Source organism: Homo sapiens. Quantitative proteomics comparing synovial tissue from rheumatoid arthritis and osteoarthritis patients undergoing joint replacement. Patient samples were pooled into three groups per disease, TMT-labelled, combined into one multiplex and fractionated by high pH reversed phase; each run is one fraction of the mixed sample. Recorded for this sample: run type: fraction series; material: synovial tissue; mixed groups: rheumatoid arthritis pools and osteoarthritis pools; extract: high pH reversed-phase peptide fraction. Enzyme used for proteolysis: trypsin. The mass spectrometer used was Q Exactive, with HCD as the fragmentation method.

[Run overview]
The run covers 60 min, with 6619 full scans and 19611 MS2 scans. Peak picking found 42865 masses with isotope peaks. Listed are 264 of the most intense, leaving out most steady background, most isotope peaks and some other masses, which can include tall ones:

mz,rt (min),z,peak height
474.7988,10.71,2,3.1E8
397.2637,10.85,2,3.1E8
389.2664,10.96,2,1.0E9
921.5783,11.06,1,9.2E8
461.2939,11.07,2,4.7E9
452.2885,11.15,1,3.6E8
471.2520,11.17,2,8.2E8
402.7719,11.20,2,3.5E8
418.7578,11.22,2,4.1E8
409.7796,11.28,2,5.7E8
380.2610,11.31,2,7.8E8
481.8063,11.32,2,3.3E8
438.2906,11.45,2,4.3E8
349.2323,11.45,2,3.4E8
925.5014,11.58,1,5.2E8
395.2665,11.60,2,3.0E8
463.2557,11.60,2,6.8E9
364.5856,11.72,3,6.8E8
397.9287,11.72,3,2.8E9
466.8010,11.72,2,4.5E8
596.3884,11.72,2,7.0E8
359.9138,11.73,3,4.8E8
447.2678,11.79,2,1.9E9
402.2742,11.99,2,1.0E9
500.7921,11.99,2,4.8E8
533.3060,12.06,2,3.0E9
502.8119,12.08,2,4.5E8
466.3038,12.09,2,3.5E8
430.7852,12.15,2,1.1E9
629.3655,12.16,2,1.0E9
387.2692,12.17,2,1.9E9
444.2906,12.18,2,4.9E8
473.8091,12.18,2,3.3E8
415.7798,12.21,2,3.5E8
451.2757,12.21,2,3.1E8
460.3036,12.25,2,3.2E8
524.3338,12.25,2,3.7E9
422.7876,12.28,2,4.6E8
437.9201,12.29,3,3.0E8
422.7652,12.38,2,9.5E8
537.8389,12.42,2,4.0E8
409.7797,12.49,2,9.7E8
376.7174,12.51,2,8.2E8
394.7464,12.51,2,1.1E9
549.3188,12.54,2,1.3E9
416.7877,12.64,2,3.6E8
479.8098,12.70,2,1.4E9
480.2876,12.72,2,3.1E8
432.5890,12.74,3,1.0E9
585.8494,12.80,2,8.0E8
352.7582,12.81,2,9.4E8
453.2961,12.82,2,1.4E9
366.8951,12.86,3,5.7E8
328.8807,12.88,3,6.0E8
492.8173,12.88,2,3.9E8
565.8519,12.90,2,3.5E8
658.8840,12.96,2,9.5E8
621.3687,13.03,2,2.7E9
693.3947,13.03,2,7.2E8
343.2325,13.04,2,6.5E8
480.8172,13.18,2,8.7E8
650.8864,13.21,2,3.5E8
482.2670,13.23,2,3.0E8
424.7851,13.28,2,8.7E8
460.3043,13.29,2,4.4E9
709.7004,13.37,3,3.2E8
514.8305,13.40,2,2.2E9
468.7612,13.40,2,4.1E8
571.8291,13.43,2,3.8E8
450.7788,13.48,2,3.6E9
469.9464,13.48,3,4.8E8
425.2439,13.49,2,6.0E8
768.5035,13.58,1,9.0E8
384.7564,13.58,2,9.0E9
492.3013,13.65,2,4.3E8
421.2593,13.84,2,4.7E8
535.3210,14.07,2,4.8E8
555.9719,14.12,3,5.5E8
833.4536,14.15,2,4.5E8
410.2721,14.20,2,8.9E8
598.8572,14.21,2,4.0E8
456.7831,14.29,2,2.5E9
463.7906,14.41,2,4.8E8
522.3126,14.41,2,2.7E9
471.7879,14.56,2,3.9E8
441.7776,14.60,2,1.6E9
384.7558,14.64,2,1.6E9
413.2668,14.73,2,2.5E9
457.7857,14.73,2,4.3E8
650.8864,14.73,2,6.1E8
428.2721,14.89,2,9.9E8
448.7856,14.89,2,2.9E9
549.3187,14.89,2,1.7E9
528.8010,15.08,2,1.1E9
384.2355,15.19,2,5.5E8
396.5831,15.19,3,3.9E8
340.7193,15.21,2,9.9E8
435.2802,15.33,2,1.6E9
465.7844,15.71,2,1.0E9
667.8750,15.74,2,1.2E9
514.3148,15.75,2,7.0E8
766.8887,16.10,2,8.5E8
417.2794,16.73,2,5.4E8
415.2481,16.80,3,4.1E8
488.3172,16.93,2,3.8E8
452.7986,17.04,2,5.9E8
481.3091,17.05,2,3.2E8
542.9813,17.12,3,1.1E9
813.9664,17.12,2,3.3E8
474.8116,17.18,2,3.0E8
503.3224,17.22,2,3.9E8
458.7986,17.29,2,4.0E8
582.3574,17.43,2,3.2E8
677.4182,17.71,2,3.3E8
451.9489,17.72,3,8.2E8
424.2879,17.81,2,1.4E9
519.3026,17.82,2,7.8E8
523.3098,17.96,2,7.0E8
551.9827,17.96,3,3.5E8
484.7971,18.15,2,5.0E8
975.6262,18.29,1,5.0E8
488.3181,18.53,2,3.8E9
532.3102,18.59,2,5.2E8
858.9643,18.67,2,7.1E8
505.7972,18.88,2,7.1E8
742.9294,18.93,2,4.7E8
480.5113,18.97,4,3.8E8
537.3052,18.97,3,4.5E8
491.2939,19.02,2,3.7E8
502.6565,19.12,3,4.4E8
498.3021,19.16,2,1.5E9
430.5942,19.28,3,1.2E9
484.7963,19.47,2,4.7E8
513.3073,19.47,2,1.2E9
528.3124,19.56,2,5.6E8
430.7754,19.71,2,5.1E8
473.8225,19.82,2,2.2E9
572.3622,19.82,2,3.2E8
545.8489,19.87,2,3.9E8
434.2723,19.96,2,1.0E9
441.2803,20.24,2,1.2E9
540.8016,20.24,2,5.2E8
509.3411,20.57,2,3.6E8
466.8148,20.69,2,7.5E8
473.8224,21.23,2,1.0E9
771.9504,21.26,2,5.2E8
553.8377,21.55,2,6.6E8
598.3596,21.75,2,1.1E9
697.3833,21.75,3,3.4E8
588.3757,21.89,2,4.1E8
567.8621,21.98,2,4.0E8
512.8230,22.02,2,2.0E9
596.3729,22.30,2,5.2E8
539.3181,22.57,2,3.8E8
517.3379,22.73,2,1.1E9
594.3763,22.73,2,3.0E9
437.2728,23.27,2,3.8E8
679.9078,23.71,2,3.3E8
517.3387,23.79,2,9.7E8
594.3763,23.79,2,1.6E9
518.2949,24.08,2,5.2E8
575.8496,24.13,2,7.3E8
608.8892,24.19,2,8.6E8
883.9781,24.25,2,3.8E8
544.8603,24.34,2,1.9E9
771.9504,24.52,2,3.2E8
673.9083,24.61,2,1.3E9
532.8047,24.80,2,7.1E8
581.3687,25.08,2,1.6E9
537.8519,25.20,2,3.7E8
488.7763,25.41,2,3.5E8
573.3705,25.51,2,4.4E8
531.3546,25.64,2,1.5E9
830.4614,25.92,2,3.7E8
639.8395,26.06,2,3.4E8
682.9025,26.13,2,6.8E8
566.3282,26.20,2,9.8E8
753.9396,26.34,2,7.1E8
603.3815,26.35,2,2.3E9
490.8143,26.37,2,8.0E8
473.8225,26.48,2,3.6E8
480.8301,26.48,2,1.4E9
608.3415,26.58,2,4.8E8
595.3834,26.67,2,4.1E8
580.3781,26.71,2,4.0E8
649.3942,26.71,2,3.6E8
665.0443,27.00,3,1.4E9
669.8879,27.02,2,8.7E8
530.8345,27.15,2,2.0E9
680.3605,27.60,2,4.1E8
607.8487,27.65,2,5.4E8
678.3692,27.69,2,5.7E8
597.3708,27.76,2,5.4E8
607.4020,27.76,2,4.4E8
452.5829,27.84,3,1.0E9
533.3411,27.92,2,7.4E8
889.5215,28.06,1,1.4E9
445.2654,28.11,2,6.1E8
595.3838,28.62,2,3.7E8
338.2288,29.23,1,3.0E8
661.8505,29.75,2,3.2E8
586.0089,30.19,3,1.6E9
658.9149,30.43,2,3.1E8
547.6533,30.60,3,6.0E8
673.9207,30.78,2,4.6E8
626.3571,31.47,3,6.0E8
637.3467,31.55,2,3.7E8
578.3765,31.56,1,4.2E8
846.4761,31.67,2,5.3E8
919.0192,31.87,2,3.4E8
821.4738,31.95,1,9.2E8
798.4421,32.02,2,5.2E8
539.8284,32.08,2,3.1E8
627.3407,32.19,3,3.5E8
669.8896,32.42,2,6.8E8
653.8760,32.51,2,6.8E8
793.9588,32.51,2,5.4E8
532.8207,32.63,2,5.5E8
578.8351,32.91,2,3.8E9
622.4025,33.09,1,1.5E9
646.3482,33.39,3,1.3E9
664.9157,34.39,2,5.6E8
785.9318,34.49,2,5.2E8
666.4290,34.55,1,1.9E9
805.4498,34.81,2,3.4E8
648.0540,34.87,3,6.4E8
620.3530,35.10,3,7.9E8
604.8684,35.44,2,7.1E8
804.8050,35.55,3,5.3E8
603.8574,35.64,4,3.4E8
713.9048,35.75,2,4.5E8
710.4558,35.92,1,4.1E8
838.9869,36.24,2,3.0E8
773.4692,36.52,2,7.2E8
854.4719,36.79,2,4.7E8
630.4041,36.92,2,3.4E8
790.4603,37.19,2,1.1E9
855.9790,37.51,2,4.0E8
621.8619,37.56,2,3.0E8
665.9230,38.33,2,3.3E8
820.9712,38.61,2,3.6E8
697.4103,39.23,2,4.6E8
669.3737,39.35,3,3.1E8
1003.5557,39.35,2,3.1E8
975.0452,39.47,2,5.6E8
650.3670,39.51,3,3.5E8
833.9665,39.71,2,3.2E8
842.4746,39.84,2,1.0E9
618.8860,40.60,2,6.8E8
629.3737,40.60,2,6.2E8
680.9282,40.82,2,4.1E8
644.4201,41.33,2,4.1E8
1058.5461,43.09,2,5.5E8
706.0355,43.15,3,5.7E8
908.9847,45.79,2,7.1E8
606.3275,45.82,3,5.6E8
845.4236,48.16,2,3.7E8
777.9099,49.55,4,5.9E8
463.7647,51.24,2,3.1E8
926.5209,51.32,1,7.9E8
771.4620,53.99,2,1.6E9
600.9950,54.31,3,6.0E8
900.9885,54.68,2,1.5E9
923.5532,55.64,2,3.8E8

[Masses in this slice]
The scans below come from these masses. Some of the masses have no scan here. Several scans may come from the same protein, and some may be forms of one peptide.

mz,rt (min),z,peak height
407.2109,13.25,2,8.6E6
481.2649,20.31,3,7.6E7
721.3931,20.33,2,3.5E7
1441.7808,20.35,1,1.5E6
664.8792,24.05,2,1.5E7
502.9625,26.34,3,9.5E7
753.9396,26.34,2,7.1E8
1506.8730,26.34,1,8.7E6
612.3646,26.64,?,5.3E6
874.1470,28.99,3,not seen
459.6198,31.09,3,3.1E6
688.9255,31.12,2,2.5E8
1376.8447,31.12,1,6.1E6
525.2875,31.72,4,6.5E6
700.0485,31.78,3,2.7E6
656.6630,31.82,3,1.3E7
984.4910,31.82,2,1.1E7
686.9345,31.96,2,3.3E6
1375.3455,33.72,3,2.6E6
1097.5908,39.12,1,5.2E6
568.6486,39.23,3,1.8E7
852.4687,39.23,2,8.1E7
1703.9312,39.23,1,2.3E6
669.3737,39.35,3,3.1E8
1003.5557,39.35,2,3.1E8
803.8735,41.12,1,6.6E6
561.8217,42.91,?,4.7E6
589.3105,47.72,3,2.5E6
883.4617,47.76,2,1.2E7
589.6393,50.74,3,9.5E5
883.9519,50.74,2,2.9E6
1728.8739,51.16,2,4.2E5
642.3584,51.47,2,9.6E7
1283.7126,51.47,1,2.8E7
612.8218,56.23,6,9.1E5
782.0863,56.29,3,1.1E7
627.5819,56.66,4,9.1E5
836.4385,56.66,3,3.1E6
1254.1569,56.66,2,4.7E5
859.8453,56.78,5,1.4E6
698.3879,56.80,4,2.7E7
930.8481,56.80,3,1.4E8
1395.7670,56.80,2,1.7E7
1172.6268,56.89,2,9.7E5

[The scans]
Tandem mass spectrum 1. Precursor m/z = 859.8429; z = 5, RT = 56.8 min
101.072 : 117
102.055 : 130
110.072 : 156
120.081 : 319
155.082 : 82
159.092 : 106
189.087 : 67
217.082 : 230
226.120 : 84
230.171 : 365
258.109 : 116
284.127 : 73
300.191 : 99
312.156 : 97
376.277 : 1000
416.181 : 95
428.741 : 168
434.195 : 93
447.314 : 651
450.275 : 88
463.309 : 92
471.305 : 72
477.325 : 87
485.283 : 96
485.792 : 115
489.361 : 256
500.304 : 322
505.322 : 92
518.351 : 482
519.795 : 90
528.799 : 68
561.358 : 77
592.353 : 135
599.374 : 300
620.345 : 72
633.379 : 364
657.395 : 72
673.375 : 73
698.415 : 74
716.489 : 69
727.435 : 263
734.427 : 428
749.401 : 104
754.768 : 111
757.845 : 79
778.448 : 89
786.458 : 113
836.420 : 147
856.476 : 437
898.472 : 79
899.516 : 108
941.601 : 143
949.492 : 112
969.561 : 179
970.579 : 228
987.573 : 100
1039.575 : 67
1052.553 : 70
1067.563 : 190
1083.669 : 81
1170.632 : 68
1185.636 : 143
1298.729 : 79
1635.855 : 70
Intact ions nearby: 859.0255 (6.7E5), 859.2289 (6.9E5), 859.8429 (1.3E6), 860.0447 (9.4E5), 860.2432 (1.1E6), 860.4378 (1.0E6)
First choice: (+229.16)-VGNVQELSELSEQVLETLHDAM(+15.99)HETLC(+57.02)PGVTDAAK(+229.16)
Confidence in the match: highly likely
Protein: Collagen alpha-3(VI) chain (COL6A3, P12111)
Peak assignments: 101.072 imm Q, 102.055 imm E, 110.072 imm H, 155.082 PG internal, 189.087 SE-CO internal, 217.082 SE internal, 230.171 tag ion, 258.109 QE internal, 376.277 y1, 447.314 y2, 485.283 y8-H2O(2+), 500.304 b3, 518.351 y3, 599.374 b4, 633.379 y4, 727.435 b5, 734.427 y5, 856.476 b6, 969.561 b7, 987.573 y8, 1039.575 b8-NH3, 1185.636 b9, 1298.729 b10

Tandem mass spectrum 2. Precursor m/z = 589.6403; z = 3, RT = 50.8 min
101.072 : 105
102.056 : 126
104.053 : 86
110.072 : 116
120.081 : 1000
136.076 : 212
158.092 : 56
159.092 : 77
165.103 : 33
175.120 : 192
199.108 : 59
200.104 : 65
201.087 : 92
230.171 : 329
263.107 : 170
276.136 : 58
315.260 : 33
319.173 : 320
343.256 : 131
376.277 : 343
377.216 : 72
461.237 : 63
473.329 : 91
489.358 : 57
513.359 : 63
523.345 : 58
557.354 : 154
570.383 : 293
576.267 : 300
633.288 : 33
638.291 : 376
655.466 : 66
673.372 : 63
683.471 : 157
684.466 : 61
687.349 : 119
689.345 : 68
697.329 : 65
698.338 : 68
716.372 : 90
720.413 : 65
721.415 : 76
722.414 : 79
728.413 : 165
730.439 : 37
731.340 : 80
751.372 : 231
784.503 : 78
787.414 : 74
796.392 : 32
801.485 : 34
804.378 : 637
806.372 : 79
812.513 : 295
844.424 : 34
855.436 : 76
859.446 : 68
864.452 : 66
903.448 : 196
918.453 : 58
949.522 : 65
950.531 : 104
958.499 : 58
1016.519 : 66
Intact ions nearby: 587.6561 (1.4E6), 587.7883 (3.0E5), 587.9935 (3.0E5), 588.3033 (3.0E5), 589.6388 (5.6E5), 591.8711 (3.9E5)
First choice: (+229.16)-AC(+57.02)N(+0.98)LDVILGFDGSR
Confidence in the match: almost certain
Protein: Collagen alpha-3(VI) chain (COL6A3, P12111)
Peak assignments: 120.081 imm F, 158.092 y1-NH3, 175.120 y1, 230.171 tag ion, 319.173 y3, 461.237 b2, 576.267 b3, 638.291 y6, 689.345 b4, 751.372 y7, 804.378 b5, 864.452 y8, 903.448 b6, 1016.519 b7

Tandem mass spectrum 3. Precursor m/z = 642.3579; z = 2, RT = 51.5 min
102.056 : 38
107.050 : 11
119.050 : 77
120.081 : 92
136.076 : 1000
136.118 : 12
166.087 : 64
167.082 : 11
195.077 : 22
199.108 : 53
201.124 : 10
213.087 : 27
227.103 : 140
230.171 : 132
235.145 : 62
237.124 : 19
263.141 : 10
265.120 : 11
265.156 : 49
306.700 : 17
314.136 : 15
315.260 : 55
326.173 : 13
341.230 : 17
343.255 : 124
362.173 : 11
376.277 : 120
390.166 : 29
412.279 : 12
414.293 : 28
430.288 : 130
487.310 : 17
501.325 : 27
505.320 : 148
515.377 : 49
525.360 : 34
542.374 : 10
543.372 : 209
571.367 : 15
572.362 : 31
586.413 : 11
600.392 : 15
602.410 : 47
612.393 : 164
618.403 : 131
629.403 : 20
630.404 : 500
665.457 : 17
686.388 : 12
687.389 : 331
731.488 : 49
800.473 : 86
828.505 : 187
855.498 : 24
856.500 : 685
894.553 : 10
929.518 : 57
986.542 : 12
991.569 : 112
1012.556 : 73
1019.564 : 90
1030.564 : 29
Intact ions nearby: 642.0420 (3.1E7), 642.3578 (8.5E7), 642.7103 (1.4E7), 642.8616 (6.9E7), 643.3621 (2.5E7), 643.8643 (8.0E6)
First choice: (+229.16)-ISLSPEYVF
Confidence in the match: almost certain
Protein: Collagen alpha-3(VI) chain (COL6A3, P12111)
Peak assignments: 102.056 imm E, 120.081 imm F, 136.076 imm Y, 166.087 y1, 199.108 PE-CO internal, 201.124 SL internal, 227.103 PE internal, 230.171 tag ion, 235.145 YV-CO internal, 263.141 YV internal, 265.156 y2, 314.136 SPE internal, 315.260 a1, 343.255 b1, 390.166 PEY internal, 412.279 b2-H2O, 430.288 b2, 515.377 a3, 525.360 b3-H2O, 543.372 b3, 602.410 a4, 612.393 b4-H2O, 630.404 b4, 828.505 a6, 856.500 b6, 991.569 a7, 1019.564 b7

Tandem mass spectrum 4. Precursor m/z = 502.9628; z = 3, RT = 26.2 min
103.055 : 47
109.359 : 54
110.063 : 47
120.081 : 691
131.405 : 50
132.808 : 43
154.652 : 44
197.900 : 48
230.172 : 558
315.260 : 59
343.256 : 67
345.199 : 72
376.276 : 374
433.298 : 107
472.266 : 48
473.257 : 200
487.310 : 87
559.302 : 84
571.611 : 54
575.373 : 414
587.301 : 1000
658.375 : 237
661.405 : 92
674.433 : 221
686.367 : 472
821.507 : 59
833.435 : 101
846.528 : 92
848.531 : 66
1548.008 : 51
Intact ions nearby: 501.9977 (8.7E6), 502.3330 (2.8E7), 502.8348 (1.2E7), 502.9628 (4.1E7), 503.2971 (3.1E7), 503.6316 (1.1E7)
First choice: (+229.16)-DQNVFVAQK(+229.16)
Confidence in the match: almost certain
Protein: Collagen alpha-3(VI) chain (COL6A3, P12111)
Peak assignments: 120.081 imm F, 230.172 tag ion, 345.199 b1, 376.276 y1, 473.257 b2, 487.310 y2-NH3, 559.302 a3, 575.373 y3, 587.301 b3, 658.375 a4, 674.433 y4, 686.367 b4, 821.507 y5, 833.435 b5

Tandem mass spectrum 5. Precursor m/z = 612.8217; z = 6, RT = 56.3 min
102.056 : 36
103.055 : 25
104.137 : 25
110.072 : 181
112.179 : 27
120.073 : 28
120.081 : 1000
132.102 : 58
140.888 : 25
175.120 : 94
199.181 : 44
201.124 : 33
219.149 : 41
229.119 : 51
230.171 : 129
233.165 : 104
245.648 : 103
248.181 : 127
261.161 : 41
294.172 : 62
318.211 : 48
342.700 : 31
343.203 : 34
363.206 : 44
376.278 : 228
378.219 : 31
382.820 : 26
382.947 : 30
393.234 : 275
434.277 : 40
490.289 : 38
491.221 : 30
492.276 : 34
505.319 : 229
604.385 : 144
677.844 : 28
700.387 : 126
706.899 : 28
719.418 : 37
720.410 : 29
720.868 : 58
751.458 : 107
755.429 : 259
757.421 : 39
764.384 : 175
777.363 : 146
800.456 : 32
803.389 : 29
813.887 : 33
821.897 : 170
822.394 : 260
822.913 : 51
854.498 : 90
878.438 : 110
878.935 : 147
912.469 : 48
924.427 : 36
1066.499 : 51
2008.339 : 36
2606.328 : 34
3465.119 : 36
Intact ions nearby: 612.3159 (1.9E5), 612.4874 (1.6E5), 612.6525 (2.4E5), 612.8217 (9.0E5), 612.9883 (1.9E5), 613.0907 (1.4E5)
First choice: (+229.16)-YPPPAVESDAADIVFLIDSSEGVRPDGFAHIR selected as M+2
Confidence in the match: highly likely
Protein: Collagen alpha-3(VI) chain (COL6A3, P12111)
Peak assignments: 102.056 imm E, 110.072 imm H, 120.081 imm F, 175.120 y1, 201.124 VE-CO internal, 229.119 VE internal, 230.171 tag ion, 233.165 FL-CO internal, 261.161 FL internal, 363.206 PPPA internal, 393.234 b1, 490.289 b2, 700.387 y6, 720.868 y13(2+), 755.429 b5, 764.384 y14(2+), 821.897 y15(2+), 822.394 y15(2+) isotope, 854.498 b6, 878.438 y16(2+), 878.935 y16(2+) isotope, 912.469 y8

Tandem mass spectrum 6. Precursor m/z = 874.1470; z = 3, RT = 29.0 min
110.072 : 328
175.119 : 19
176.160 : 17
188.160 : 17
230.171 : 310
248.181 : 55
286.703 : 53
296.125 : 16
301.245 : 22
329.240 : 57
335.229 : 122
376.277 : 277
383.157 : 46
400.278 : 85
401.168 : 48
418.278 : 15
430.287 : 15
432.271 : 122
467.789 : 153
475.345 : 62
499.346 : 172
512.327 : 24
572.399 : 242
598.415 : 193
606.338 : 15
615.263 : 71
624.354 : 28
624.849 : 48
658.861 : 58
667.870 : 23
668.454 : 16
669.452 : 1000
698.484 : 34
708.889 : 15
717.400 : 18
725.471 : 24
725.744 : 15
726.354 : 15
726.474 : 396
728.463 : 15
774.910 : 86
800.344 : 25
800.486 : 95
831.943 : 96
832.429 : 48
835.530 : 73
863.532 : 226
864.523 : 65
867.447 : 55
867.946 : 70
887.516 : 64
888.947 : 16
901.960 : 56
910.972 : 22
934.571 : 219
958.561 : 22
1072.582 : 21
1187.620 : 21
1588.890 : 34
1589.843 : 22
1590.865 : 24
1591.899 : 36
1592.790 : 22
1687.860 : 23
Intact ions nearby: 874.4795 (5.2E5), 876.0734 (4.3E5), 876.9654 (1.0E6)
First choice: (+229.16)-VAVVQHAPSESVDNASMPPVK(+229.16)
Confidence in the match: almost certain
Protein: Collagen alpha-3(VI) chain (COL6A3, P12111)
Peak assignments: 110.072 imm H, 230.171 tag ion, 286.703 y3(2+), 301.245 a1, 329.240 b1, 335.229 y4(2+), 376.277 y1, 400.278 b2, 401.168 PSES internal, 432.271 b6(2+), 467.789 b7(2+), 475.345 y2, 499.346 b3, 572.399 y3, 598.415 b4, 615.263 PSESVD internal, 624.354 b10(2+), 658.861 b11-H2O(2+), 667.870 b11(2+), 669.452 y4, 708.889 b12-NH3(2+), 717.400 b12(2+), 726.474 b5, 774.910 b13(2+), 800.486 y5, 831.943 b14(2+), 863.532 b6, 887.516 y6, 901.960 b16-H2O(2+), 910.972 b16(2+), 934.571 b7, 958.561 y7

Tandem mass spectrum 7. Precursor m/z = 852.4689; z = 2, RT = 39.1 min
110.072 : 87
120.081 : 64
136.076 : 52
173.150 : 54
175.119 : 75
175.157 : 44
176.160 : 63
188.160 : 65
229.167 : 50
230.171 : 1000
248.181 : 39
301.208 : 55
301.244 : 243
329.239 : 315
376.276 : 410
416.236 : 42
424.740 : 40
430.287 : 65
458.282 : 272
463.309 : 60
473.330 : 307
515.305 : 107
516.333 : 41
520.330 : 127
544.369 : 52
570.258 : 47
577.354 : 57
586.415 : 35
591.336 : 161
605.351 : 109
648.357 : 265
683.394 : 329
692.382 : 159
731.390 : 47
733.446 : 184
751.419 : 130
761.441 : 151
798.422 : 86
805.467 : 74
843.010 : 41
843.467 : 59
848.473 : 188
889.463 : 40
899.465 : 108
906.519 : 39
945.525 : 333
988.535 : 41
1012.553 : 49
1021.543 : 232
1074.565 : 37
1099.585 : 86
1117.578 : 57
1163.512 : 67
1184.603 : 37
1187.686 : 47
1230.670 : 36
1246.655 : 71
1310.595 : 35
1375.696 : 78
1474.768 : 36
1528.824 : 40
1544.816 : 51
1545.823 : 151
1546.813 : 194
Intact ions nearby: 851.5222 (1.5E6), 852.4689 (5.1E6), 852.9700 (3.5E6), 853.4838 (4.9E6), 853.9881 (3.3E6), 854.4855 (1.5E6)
First choice: (+229.16)-VEFSLTDYGSK(+229.16)
Confidence in the match: almost certain
Protein: Collagen alpha-3(VI) chain (COL6A3, P12111)
Peak assignments: 120.081 imm F, 136.076 imm Y, 230.171 tag ion, 301.244 a1, 329.239 b1, 376.276 y1, 430.287 a2, 458.282 b2, 463.309 y2, 520.330 y3, 577.354 a3, 605.351 b3, 683.394 y4, 692.382 b4, 798.422 y5, 805.467 b5, 843.467 parent-H2O(2+), 899.465 y6, 906.519 b6, 1012.553 y7, 1021.543 b7, 1099.585 y8, 1184.603 b8, 1246.655 y9, 1375.696 y10

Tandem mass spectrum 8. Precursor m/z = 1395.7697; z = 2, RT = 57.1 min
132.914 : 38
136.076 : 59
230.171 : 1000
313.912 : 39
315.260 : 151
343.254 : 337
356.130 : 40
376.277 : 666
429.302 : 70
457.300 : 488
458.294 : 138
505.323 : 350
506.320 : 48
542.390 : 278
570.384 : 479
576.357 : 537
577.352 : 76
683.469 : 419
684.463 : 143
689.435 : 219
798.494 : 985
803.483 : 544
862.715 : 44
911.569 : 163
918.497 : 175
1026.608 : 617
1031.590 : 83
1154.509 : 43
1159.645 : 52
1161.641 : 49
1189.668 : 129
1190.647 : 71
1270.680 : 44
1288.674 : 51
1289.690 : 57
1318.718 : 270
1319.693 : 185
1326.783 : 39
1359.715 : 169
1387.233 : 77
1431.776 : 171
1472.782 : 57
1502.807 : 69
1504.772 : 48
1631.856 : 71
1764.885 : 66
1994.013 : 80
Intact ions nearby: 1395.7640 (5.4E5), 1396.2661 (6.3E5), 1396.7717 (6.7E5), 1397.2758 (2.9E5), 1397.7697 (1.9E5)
First choice: (+229.16)-LNLLDLDYELAEQLDNIAEK(+229.16)
Confidence in the match: almost certain
Protein: Collagen alpha-3(VI) chain (COL6A3, P12111)
Peak assignments: 136.076 imm Y, 230.171 tag ion, 315.260 a1, 343.254 b1, 376.277 y1, 429.302 a2, 457.300 b2, 505.323 y2, 542.390 a3, 570.384 b3, 576.357 y3, 683.469 b4, 689.435 y4, 798.494 b5, 803.483 y5, 911.569 b6, 918.497 y6, 1026.608 b7, 1031.590 y7, 1159.645 y8, 1189.668 b8, 1270.680 y9-H2O, 1288.674 y9, 1318.718 b9, 1359.715 y10, 1387.233 parent-NH3(2+), 1431.776 b10, 1502.807 b11, 1631.856 b12

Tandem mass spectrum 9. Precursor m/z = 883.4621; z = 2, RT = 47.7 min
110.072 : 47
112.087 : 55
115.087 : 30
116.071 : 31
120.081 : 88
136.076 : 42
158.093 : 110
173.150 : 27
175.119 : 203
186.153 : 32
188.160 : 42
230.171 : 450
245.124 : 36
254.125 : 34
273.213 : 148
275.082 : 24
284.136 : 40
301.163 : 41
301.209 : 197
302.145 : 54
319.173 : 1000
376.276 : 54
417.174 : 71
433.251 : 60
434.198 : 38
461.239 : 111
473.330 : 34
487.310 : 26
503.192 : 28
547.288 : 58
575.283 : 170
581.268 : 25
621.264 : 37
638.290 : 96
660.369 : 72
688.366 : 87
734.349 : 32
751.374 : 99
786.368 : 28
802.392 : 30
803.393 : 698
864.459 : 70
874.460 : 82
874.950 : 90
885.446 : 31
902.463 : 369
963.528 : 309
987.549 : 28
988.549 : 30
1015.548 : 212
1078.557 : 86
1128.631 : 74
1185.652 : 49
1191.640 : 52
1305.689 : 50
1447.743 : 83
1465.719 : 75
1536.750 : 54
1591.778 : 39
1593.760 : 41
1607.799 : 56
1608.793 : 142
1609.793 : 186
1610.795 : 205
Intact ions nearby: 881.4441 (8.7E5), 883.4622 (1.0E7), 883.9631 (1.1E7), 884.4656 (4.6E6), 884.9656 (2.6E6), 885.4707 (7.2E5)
Compared with scan 2, the neutral mass is about 0.99 Da lighter. Shared peaks include that scan's b2, y1, y3, y6, y7 and y8. Moved by the same mass: scan 2's b3 to 575.283, b4 to 688.366, b5 to 803.393, b6 to 902.463, b7 to 1015.548.
First choice: (+229.16)-AC(+57.02)NLDVILGFDGSR
Confidence in the match: almost certain
Protein: Collagen alpha-3(VI) chain (COL6A3, P12111)
Peak assignments: 112.087 imm R-NH3, 120.081 imm F, 158.093 y1-NH3, 175.119 y1, 230.171 tag ion, 245.124 y2-NH3, 273.213 a1, 275.082 C(+57.02)N internal, 301.163 y3-H2O, 301.209 b1, 302.145 y3-NH3, 319.173 y3, 417.174 y4-NH3, 434.198 y4, 461.239 b2, 503.192 C(+57.02)NLD internal, 547.288 a3, 575.283 b3, 581.268 y5, 621.264 y6-NH3, 638.290 y6, 660.369 a4, 688.366 b4, 734.349 y7-NH3, 751.374 y7, 786.368 b5-NH3, 803.393 b5, 864.459 y8, 874.460 parent-H2O(2+), 874.950 parent-NH3(2+), 902.463 b6, 963.528 y9, 987.549 a7, 988.549 a7 isotope, 1015.548 b7, 1078.557 y10, 1128.631 b8, 1185.652 b9, 1191.640 y11, 1305.689 y12, 1447.743 b11, 1465.719 y13

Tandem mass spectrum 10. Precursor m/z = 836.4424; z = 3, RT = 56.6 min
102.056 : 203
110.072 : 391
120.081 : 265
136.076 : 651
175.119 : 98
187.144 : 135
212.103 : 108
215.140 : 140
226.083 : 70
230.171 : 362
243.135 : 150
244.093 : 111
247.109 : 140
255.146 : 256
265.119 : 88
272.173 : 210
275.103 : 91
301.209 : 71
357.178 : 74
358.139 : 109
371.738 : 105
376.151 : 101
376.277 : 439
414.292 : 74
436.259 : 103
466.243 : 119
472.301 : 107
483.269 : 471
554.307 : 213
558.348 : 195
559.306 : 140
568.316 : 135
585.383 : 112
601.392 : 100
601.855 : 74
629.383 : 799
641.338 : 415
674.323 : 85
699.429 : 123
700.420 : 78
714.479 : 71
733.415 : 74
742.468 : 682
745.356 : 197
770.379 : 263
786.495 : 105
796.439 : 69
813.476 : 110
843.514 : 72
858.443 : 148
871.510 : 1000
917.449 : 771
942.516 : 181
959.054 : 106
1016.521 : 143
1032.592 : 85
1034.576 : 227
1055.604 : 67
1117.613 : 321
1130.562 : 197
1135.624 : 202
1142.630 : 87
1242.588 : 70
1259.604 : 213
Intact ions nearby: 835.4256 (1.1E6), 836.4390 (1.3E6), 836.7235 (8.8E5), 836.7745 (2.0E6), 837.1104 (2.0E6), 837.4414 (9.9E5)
First choice: (+229.16)-ALGSAIEYTIENVFESAPNPR
Confidence in the match: almost certain
Protein: Collagen alpha-3(VI) chain (COL6A3, P12111)
Peak assignments: 102.056 imm E, 120.081 imm F, 136.076 imm Y, 175.119 y1, 187.144 TI-CO internal, 212.103 PN internal, 215.140 TI internal, 226.083 EN-H2O internal, 230.171 tag ion, 243.135 IE internal, 244.093 EN internal, 247.109 YT-H2O internal, 255.146 y2-NH3, 265.119 YT internal, 272.173 y2, 301.209 b1, 357.178 IEN internal, 414.292 b2, 466.243 y4-NH3, 483.269 y4, 554.307 y5, 558.348 b4, 601.392 a5, 629.383 b5, 641.338 y6, 742.468 b6, 770.379 y7, 843.514 a7, 871.510 b7, 917.449 y8, 1016.521 y9, 1034.576 b8, 1117.613 b9-H2O, 1130.562 y10, 1135.624 b9, 1242.588 y11-NH3, 1259.604 y11

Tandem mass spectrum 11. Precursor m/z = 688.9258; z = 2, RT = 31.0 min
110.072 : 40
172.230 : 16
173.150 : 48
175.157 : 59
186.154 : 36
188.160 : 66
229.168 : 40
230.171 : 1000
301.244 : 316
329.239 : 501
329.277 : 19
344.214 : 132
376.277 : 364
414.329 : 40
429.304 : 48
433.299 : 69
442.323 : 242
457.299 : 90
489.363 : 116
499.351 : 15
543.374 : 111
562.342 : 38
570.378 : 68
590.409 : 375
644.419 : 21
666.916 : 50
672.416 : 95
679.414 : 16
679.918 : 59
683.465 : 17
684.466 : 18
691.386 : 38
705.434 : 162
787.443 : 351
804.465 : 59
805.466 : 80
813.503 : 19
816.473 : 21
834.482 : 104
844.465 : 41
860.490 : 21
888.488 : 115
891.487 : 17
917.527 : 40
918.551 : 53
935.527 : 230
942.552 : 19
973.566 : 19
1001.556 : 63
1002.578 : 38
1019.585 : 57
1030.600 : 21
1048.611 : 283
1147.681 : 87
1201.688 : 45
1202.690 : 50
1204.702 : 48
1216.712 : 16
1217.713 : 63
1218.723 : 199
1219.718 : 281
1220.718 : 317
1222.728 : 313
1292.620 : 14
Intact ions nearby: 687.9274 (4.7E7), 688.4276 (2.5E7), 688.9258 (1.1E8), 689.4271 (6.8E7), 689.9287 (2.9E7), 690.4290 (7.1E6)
First choice: (+229.16)-VLTEDTLK(+229.16)
Confidence in the match: almost certain
Protein: Collagen alpha-3(VI) chain (COL6A3, P12111)
Peak assignments: 230.171 tag ion, 301.244 a1, 329.239 b1, 344.214 y4-H2O(2+), 376.277 y1, 414.329 a2, 442.323 b2, 489.363 y2, 543.374 b3, 590.409 y3, 644.419 a4, 672.416 b4, 679.918 parent-H2O(2+), 705.434 y4, 787.443 b5, 816.473 y5-H2O, 834.482 y5, 860.490 a6, 888.488 b6, 935.527 y6, 1030.600 y7-H2O, 1048.611 y7

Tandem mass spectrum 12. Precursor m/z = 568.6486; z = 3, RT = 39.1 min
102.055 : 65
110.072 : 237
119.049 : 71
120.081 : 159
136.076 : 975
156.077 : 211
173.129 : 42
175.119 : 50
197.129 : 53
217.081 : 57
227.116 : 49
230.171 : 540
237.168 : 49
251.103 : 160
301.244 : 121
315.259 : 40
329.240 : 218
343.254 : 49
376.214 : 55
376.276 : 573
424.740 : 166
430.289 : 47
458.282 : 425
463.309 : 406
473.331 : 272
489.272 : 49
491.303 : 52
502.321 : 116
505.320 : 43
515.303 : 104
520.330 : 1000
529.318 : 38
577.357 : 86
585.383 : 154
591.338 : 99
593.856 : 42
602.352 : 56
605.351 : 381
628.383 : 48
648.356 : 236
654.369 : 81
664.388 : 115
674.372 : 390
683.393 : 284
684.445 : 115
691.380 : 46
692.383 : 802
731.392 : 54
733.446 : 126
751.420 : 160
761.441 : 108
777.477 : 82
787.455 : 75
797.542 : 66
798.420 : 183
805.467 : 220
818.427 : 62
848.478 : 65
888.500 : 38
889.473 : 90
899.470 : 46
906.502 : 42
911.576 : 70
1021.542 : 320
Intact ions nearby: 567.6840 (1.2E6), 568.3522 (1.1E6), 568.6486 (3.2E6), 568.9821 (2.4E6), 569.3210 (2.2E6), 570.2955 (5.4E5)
Same neutral mass as scan 7, at another charge and at about the same time. Shared peaks include scan 7's b5, b7, y1, y2, y3, y4, y5 and y6.
First choice: (+229.16)-VEFSLTDYGSK(+229.16)
Confidence in the match: almost certain
Protein: Collagen alpha-3(VI) chain (COL6A3, P12111)
Peak assignments: 102.055 imm E, 120.081 imm F, 136.076 imm Y, 217.081 TD internal, 230.171 tag ion, 301.244 a1, 329.240 b1, 376.276 y1, 430.289 a2, 458.282 b2, 463.309 y2, 502.321 y3-H2O, 520.330 y3, 577.357 a3, 605.351 b3, 664.388 a4, 674.372 b4-H2O, 683.393 y4, 692.383 b4, 777.477 a5, 787.455 b5-H2O, 798.420 y5, 805.467 b5, 888.500 b6-H2O, 899.470 y6, 1021.542 b7
Probable co-eluting peptide: (+229.16)-VFDGIPPPYDK(+229.16) [z=3] - 491.303 y2, 591.338 b3, 648.356 b4, 654.369 y3, 751.420 y4, 761.441 b5, 848.478 y5

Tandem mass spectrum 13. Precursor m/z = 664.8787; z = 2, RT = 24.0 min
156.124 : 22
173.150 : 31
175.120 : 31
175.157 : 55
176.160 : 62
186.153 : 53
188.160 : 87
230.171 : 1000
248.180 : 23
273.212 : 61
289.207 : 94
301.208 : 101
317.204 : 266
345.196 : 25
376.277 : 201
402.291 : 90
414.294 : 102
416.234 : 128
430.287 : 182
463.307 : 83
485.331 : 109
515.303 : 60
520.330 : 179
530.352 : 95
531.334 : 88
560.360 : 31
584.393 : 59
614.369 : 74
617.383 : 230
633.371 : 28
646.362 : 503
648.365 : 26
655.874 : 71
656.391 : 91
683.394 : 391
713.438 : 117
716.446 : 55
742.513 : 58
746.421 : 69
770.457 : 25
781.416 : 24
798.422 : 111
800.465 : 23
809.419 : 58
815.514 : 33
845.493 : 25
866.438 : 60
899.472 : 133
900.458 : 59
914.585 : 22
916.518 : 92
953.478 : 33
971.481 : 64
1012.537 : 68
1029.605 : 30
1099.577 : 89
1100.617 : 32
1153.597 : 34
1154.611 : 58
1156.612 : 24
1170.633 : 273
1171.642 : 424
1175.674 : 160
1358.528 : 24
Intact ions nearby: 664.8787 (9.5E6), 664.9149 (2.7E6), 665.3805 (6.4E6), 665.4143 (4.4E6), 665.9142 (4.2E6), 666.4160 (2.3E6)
Relative to scan 7, the neutral mass is about 375.18 Da lighter. The peaks in common include that scan's y1, y2, y3, y4, y5 and y6. Moved by the same mass: that scan's b4 to 317.204 (b1 here), b5 to 430.287 (b2 here), b6 to 531.334 (b3 here), b7 to 646.362 (b4 here), b8 to 809.419 (b5 here).
First choice: (+229.16)-SLTDYGSK(+229.16)
Confidence in the match: almost certain
Protein: Collagen alpha-3(VI) chain (COL6A3, P12111)
Peak assignments: 230.171 tag ion, 289.207 a1, 317.204 b1, 376.277 y1, 402.291 a2, 430.287 b2, 463.307 y2, 520.330 y3, 531.334 b3, 646.362 b4, 655.874 parent-H2O(2+), 683.394 y4, 798.422 y5, 809.419 b5, 866.438 b6, 899.472 y6, 953.478 b7

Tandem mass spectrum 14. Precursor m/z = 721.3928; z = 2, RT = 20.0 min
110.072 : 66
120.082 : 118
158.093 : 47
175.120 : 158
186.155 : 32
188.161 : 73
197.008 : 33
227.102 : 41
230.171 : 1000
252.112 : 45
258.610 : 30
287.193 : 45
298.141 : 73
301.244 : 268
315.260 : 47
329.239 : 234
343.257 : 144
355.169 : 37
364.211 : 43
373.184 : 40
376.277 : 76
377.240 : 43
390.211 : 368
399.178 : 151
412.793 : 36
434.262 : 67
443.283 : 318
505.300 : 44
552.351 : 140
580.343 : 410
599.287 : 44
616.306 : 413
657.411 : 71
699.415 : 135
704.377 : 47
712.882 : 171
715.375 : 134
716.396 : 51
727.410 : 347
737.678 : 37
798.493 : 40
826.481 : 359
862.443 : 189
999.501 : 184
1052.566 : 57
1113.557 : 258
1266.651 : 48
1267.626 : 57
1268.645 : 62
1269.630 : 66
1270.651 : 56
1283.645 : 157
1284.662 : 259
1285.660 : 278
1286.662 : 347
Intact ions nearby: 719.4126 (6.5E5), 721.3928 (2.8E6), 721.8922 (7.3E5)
First choice: (+229.16)-VNHFVPEAGSR
Confidence in the match: almost certain
Protein: Collagen alpha-3(VI) chain (COL6A3, P12111)
Peak assignments: 110.072 imm H, 120.082 imm F, 158.093 y1-NH3, 175.120 y1, 227.102 PE internal, 230.171 tag ion, 252.112 NH internal, 298.141 PEA internal, 301.244 a1, 329.239 b1, 373.184 y4-NH3, 390.211 y4, 399.178 NHF internal, 443.283 b2, 552.351 a3, 580.343 b3, 616.306 y6, 699.415 a4, 712.882 parent-NH3(2+), 715.375 y7, 727.410 b4, 826.481 b5, 862.443 y8, 999.501 y9, 1052.566 b7, 1113.557 y10

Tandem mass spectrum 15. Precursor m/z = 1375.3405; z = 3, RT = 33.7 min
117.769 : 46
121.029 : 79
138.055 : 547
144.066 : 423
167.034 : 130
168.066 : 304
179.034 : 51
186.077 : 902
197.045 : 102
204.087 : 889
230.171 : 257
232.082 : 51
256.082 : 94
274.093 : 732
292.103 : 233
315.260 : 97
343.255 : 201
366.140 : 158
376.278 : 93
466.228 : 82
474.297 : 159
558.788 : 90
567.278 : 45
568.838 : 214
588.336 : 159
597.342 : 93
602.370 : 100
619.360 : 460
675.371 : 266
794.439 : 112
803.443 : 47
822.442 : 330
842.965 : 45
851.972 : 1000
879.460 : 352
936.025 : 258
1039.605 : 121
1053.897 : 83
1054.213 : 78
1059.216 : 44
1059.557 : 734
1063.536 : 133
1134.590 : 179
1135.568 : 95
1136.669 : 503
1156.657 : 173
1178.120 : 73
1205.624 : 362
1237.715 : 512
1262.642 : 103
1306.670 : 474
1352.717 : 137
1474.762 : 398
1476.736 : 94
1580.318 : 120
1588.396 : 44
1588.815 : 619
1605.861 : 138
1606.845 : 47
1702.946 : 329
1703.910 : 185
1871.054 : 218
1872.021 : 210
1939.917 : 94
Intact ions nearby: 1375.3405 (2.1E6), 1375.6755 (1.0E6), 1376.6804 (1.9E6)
First choice: (+229.16)-IMNSFGPSAATPAPPGVDTPPPSRPEK(+229.16) and O-linked sugar of composition HexNAc1Hex1NeuAc2 (+947.323 Da), position not fixed by the fragments
Confidence in the match: highly likely
Protein: Collagen alpha-3(VI) chain (COL6A3, P12111)
Peak assignments: 138.055 HexNAc fragment, 144.066 HexNAc fragment, 168.066 HexNAc-2H2O, 186.077 HexNAc-H2O, 204.087 HexNAc, 230.171 tag ion, 274.093 NeuAc-H2O, 292.103 NeuAc, 315.260 a1, 343.255 b1, 366.140 HexHexNAc, 376.278 y1, 466.228 PPGVD internal, 474.297 b2, 567.278 PPGVDT internal, 568.838 y8(2+), 588.336 b3, 602.370 y3, 619.360 y9(2+), 675.371 b4, 794.439 y13-H2O(2+), 803.443 y13(2+), 822.442 b5, 842.965 y14-H2O(2+), 851.972 y14(2+), 879.460 b6, 936.025 y16(2+), 1039.605 y7, 1059.557 Y0(3+), 1063.536 b8, 1134.590 b9, 1136.669 y8, 1178.120 y22(2+), 1205.624 b10, 1237.715 y9, 1306.670 b11, 1352.717 y10, 1474.762 b13, 1605.861 y13, 1702.946 y14, 1871.054 y16

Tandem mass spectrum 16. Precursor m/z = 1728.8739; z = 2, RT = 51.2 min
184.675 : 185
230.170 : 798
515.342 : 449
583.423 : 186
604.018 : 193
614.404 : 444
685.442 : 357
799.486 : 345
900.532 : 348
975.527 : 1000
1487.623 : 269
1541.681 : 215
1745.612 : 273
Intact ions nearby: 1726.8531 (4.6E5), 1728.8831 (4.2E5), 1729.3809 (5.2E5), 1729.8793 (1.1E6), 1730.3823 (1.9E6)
First choice: (+229.16)-VSVVANTPSGPVEAFDFDEYQPEMLEK(+229.16)
Confidence in the match: about even
Protein: Collagen alpha-3(VI) chain (COL6A3, P12111), if the peptide is right
Peak assignments: 230.170 tag ion, 515.342 b3, 614.404 b4, 685.442 b5, 799.486 b6, 900.532 b7, 975.527 y6

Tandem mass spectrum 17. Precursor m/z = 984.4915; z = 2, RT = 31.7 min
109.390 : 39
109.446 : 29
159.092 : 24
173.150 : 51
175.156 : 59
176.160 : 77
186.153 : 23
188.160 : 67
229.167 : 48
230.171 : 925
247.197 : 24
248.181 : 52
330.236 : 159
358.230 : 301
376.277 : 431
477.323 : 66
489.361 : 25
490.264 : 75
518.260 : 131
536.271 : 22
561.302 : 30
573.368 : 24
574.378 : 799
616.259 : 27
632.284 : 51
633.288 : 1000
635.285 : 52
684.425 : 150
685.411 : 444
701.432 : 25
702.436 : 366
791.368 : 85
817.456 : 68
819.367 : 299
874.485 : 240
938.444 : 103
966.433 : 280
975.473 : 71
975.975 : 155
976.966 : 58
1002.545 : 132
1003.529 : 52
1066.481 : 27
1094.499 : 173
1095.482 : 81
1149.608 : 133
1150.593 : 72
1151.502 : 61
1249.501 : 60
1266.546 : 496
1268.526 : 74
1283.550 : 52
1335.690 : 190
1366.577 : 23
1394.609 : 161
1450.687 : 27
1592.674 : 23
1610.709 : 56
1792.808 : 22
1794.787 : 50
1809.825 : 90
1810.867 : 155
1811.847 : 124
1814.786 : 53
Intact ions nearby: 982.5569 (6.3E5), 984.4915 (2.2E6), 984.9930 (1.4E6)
First choice: (+229.16)-QC(+57.02)DWFQGDQPTK(+229.16)
Confidence in the match: almost certain
Protein: Collagen alpha-3(VI) chain (COL6A3, P12111)
Peak assignments: 159.092 imm W, 230.171 tag ion, 330.236 a1, 358.230 b1, 376.277 y1, 477.323 y2, 490.264 a2, 518.260 b2, 574.378 y3, 616.259 b3-NH3, 633.288 b3, 684.425 y4-H2O, 685.411 y4-NH3, 702.436 y4, 791.368 a4, 817.456 y5, 819.367 b4, 874.485 y6, 938.444 a5, 966.433 b5, 975.473 parent-H2O(2+), 975.975 parent-NH3(2+), 1002.545 y7, 1094.499 b6, 1149.608 y8, 1151.502 b7, 1249.501 b8-NH3, 1266.546 b8, 1335.690 y9, 1394.609 b9

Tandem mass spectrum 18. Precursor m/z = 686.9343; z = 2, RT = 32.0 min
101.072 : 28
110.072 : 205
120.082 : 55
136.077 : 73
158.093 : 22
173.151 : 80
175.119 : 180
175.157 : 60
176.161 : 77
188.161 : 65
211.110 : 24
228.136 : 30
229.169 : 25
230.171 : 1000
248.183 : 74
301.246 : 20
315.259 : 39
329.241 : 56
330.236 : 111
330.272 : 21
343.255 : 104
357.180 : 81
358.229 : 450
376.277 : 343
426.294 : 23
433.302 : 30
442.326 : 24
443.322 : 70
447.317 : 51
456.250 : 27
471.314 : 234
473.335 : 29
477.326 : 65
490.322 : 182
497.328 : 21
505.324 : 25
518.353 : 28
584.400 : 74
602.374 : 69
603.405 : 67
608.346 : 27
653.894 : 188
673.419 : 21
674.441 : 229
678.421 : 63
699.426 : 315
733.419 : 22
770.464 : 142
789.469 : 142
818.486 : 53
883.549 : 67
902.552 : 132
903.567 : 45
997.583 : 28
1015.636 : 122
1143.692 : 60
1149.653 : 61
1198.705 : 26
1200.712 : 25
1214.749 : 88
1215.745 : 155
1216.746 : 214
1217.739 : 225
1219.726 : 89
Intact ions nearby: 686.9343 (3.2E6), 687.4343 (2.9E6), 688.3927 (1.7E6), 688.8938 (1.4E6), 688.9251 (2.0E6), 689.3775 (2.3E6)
First choice: (+229.16)-QIIDAINK(+229.16)
Confidence in the match: almost certain
Protein: Collagen alpha-3(VI) chain (COL6A3, P12111)
Peak assignments: 101.072 imm Q, 228.136 IN internal, 230.171 tag ion, 330.236 a1, 358.229 b1, 376.277 y1, 443.322 a2, 471.314 b2, 490.322 y2, 584.400 b3, 603.405 y3, 674.441 y4, 678.421 parent-NH3(2+), 699.426 b4, 770.464 b5, 789.469 y5, 883.549 b6, 902.552 y6, 997.583 b7, 1015.636 y7

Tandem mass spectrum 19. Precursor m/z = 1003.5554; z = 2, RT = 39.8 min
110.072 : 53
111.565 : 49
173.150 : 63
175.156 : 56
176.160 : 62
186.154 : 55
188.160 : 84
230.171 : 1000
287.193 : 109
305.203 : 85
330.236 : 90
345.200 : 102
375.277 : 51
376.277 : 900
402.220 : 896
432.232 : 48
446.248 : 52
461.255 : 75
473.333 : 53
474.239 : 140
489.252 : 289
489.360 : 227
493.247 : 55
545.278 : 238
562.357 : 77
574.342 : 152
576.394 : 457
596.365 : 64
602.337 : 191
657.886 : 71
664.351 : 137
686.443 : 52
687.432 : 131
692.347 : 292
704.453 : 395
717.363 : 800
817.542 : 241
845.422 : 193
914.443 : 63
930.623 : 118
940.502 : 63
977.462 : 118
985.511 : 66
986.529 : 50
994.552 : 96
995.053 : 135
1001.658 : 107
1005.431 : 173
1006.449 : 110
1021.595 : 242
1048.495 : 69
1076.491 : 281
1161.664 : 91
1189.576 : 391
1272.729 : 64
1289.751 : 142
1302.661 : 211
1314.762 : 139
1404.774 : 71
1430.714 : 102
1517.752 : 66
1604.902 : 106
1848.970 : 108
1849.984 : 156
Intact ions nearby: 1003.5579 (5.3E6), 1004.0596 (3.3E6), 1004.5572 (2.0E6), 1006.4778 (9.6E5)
First choice: (+229.16)-GDSIDQC(+57.02)ALIQSIK(+229.16)
Confidence in the match: almost certain
Protein: Collagen alpha-3(VI) chain (COL6A3, P12111)
Peak assignments: 230.171 tag ion, 287.193 b1, 376.277 y1, 402.220 b2, 461.255 a3, 489.252 b3, 489.360 y2, 574.342 a4, 576.394 y3, 602.337 b4, 686.443 y4-H2O, 687.432 y4-NH3, 704.453 y4, 717.363 b5, 817.542 y5, 845.422 b6, 930.623 y6, 994.552 parent-H2O(2+), 995.053 parent-H2O(2+) isotope, 1001.658 y7, 1048.495 a8, 1076.491 b8, 1189.576 b9, 1272.729 y9-NH3, 1289.751 y9, 1302.661 b10, 1404.774 y10, 1430.714 b11, 1517.752 b12, 1604.902 y12

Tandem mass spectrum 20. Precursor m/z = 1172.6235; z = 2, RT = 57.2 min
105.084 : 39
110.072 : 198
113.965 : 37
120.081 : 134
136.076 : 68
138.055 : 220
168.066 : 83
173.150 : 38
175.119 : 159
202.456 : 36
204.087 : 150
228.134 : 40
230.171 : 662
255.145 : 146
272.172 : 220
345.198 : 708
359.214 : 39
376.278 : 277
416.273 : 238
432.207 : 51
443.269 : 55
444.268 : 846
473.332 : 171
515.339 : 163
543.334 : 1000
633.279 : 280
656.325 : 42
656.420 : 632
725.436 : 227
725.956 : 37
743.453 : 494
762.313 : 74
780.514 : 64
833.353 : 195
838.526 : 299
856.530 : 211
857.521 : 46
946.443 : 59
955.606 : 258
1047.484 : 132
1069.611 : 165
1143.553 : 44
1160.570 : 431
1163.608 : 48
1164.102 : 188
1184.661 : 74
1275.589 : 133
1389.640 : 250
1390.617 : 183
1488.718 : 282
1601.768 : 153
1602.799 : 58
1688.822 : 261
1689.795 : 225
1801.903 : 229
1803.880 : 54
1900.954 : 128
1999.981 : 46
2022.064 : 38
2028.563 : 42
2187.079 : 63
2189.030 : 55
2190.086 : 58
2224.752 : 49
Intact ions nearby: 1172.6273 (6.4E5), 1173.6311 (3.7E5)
First choice: (+229.16)-DVVLSIVNDLTIAESNC(+57.02)PR
Confidence in the match: almost certain
Protein: Collagen alpha-3(VI) chain (COL6A3, P12111)
Peak assignments: 175.119 y1, 230.171 tag ion, 255.145 y2-NH3, 272.172 y2, 345.198 b1, 416.273 a2, 432.207 y3, 444.268 b2, 515.339 a3, 543.334 b3, 633.279 y5, 656.420 b4, 725.436 b5-H2O, 743.453 b5, 762.313 y6, 833.353 y7, 838.526 b6-H2O, 856.530 b6, 946.443 y8, 955.606 b7, 1047.484 y9, 1143.553 y10-NH3, 1160.570 y10, 1163.608 parent-H2O(2+), 1164.102 parent-NH3(2+), 1184.661 b9, 1275.589 y11, 1389.640 y12, 1488.718 y13, 1601.768 y14, 1688.822 y15, 1801.903 y16, 1900.954 y17

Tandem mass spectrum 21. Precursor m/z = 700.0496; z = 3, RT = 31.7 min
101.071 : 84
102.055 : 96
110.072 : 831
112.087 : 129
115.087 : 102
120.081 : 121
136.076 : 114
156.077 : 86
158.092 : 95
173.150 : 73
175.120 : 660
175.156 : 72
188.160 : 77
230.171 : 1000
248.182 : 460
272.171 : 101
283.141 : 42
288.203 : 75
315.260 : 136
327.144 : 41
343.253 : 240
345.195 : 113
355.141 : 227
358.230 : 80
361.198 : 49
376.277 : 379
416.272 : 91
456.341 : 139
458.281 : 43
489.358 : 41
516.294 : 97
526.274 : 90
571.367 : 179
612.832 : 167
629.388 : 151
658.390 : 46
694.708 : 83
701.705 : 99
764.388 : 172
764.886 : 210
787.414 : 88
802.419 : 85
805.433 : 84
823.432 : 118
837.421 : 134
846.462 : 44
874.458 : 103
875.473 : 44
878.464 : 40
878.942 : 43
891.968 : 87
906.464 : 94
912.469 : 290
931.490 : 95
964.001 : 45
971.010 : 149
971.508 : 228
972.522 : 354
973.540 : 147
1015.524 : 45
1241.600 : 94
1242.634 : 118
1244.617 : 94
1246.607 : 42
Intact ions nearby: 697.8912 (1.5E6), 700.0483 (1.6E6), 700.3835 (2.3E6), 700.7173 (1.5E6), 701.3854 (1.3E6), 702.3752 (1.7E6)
First choice: (+229.16)-LIDSSEGVRPDGFAHIR
Confidence in the match: almost certain
Protein: Collagen alpha-3(VI) chain (COL6A3, P12111)
Peak assignments: 102.055 imm E, 110.072 imm H, 112.087 imm R-NH3, 120.081 imm F, 158.092 y1-NH3, 175.120 y1, 230.171 tag ion, 288.203 y2, 315.260 a1, 343.253 b1, 456.341 b2, 526.274 y9-NH3(2+), 571.367 b3, 612.832 y11(2+), 658.390 b4, 764.388 y14(2+), 764.886 y14(2+) isotope, 874.458 b6, 912.469 y8, 931.490 b7

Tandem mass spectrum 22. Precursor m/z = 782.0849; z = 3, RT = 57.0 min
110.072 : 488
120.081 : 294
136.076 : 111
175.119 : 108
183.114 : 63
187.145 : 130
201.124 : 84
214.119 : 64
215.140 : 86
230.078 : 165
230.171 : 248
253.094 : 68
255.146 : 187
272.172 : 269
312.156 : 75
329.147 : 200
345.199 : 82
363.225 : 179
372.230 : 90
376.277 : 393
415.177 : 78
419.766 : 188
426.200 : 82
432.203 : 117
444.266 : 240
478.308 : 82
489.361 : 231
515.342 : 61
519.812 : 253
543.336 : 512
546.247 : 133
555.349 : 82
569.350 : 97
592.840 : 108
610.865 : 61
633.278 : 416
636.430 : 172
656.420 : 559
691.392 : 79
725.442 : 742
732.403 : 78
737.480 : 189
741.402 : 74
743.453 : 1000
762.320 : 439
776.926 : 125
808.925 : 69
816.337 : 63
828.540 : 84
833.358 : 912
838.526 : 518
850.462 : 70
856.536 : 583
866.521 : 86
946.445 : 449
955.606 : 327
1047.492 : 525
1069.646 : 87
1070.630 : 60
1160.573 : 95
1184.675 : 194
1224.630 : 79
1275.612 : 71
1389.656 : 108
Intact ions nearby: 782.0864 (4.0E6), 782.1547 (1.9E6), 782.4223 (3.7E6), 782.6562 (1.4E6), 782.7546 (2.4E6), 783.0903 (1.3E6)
Same neutral mass as scan 20, at another charge and at about the same time. The peaks in common include that scan's y5, y6, y7, y8, y9, y10, y11 and y12.
First choice: (+229.16)-DVVLSIVNDLTIAESNC(+57.02)PR
Confidence in the match: almost certain
Protein: Collagen alpha-3(VI) chain (COL6A3, P12111)
Peak assignments: 175.119 y1, 183.114 LS-H2O internal, 187.145 LT-CO internal, 201.124 LS internal, 214.119 VN internal, 215.140 LT internal, 230.078 ND internal, 230.171 tag ion, 255.146 y2-NH3, 272.172 y2, 329.147 VND internal, 345.199 b1, 415.177 y3-NH3, 432.203 y3, 444.266 b2, 515.342 a3, 543.336 b3, 546.247 y4, 633.278 y5, 656.420 b4, 725.442 b5-H2O, 743.453 b5, 762.320 y6, 816.337 y7-NH3, 828.540 a6, 833.358 y7, 838.526 b6-H2O, 856.536 b6, 946.445 y8, 955.606 b7, 1047.492 y9, 1069.646 b8, 1160.573 y10, 1184.675 b9, 1275.612 y11, 1389.656 y12

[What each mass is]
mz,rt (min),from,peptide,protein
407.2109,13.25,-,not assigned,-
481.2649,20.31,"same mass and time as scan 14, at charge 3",(+229.16)-VNHFVPEAGSR,COL6A3
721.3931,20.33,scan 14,(+229.16)-VNHFVPEAGSR,COL6A3
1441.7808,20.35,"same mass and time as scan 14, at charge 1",(+229.16)-VNHFVPEAGSR,COL6A3
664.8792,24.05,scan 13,(+229.16)-SLTDYGSK(+229.16),COL6A3
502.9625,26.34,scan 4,(+229.16)-DQNVFVAQK(+229.16),COL6A3
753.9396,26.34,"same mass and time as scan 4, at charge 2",(+229.16)-DQNVFVAQK(+229.16),COL6A3
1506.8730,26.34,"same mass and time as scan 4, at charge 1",(+229.16)-DQNVFVAQK(+229.16),COL6A3
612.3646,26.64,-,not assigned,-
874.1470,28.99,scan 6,(+229.16)-VAVVQHAPSESVDNASMPPVK(+229.16),COL6A3
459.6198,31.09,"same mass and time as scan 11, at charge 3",(+229.16)-VLTEDTLK(+229.16),COL6A3
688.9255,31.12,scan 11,(+229.16)-VLTEDTLK(+229.16),COL6A3
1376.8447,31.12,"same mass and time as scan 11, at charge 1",(+229.16)-VLTEDTLK(+229.16),COL6A3
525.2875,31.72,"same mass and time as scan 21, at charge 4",(+229.16)-LIDSSEGVRPDGFAHIR,COL6A3
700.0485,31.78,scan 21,(+229.16)-LIDSSEGVRPDGFAHIR,COL6A3
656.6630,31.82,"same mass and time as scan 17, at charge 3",(+229.16)-QC(+57.02)DWFQGDQPTK(+229.16),COL6A3
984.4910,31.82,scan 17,(+229.16)-QC(+57.02)DWFQGDQPTK(+229.16),COL6A3
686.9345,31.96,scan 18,(+229.16)-QIIDAINK(+229.16),COL6A3
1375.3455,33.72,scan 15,(+229.16)-IMNSFGPSAATPAPPGVDTPPPSRPEK(+229.16) with O-linked sugar of composition HexNAc1Hex1NeuAc2 (+947.323 Da); the site is not settled,COL6A3
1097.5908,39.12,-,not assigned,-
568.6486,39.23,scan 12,(+229.16)-VEFSLTDYGSK(+229.16),COL6A3
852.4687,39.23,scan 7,(+229.16)-VEFSLTDYGSK(+229.16),COL6A3
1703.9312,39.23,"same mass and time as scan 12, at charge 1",(+229.16)-VEFSLTDYGSK(+229.16),COL6A3
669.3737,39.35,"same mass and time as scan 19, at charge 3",(+229.16)-GDSIDQC(+57.02)ALIQSIK(+229.16),COL6A3
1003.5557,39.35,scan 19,(+229.16)-GDSIDQC(+57.02)ALIQSIK(+229.16),COL6A3
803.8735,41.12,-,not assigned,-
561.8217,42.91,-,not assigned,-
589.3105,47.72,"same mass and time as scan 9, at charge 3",(+229.16)-AC(+57.02)NLDVILGFDGSR,COL6A3
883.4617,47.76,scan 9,(+229.16)-AC(+57.02)NLDVILGFDGSR,COL6A3
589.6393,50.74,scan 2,(+229.16)-AC(+57.02)N(+0.98)LDVILGFDGSR,COL6A3
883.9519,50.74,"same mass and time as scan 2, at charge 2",(+229.16)-AC(+57.02)N(+0.98)LDVILGFDGSR,COL6A3
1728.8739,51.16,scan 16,(+229.16)-VSVVANTPSGPVEAFDFDEYQPEMLEK(+229.16) (uncertain),"COL6A3, if the peptide is right"
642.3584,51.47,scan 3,(+229.16)-ISLSPEYVF,COL6A3
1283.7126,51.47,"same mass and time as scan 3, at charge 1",(+229.16)-ISLSPEYVF,COL6A3
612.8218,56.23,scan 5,(+229.16)-YPPPAVESDAADIVFLIDSSEGVRPDGFAHIR selected as M+2,COL6A3
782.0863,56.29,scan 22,(+229.16)-DVVLSIVNDLTIAESNC(+57.02)PR,COL6A3
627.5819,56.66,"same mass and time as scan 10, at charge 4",(+229.16)-ALGSAIEYTIENVFESAPNPR,COL6A3
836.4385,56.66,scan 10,(+229.16)-ALGSAIEYTIENVFESAPNPR,COL6A3
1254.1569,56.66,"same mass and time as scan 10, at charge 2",(+229.16)-ALGSAIEYTIENVFESAPNPR,COL6A3
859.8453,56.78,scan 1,(+229.16)-VGNVQELSELSEQVLETLHDAM(+15.99)HETLC(+57.02)PGVTDAAK(+229.16),COL6A3
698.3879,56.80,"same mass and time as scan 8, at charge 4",(+229.16)-LNLLDLDYELAEQLDNIAEK(+229.16),COL6A3
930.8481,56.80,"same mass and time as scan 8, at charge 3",(+229.16)-LNLLDLDYELAEQLDNIAEK(+229.16),COL6A3
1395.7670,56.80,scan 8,(+229.16)-LNLLDLDYELAEQLDNIAEK(+229.16),COL6A3
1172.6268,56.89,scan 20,(+229.16)-DVVLSIVNDLTIAESNC(+57.02)PR,COL6A3

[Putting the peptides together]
- Scans 1, 2, 3, 4, 5, 6, 7, 8, 9, 10, 11, 12, 13, 14, 15, 17, 18, 19, 20, 21 and 22: 18 peptides of Collagen alpha-3(VI) chain (COL6A3, P12111). These scans cover residues 1381-1389, 1425-1456, 1609-1635, 1701-1708, 1728-1738, 1799-1856, 1924-1931, 2008-2027, 2371-2384, 2423-2441, 2664-2695, 2714-2734 and 2835-2846 of its 3177 residues. Scan 16 may belong here too.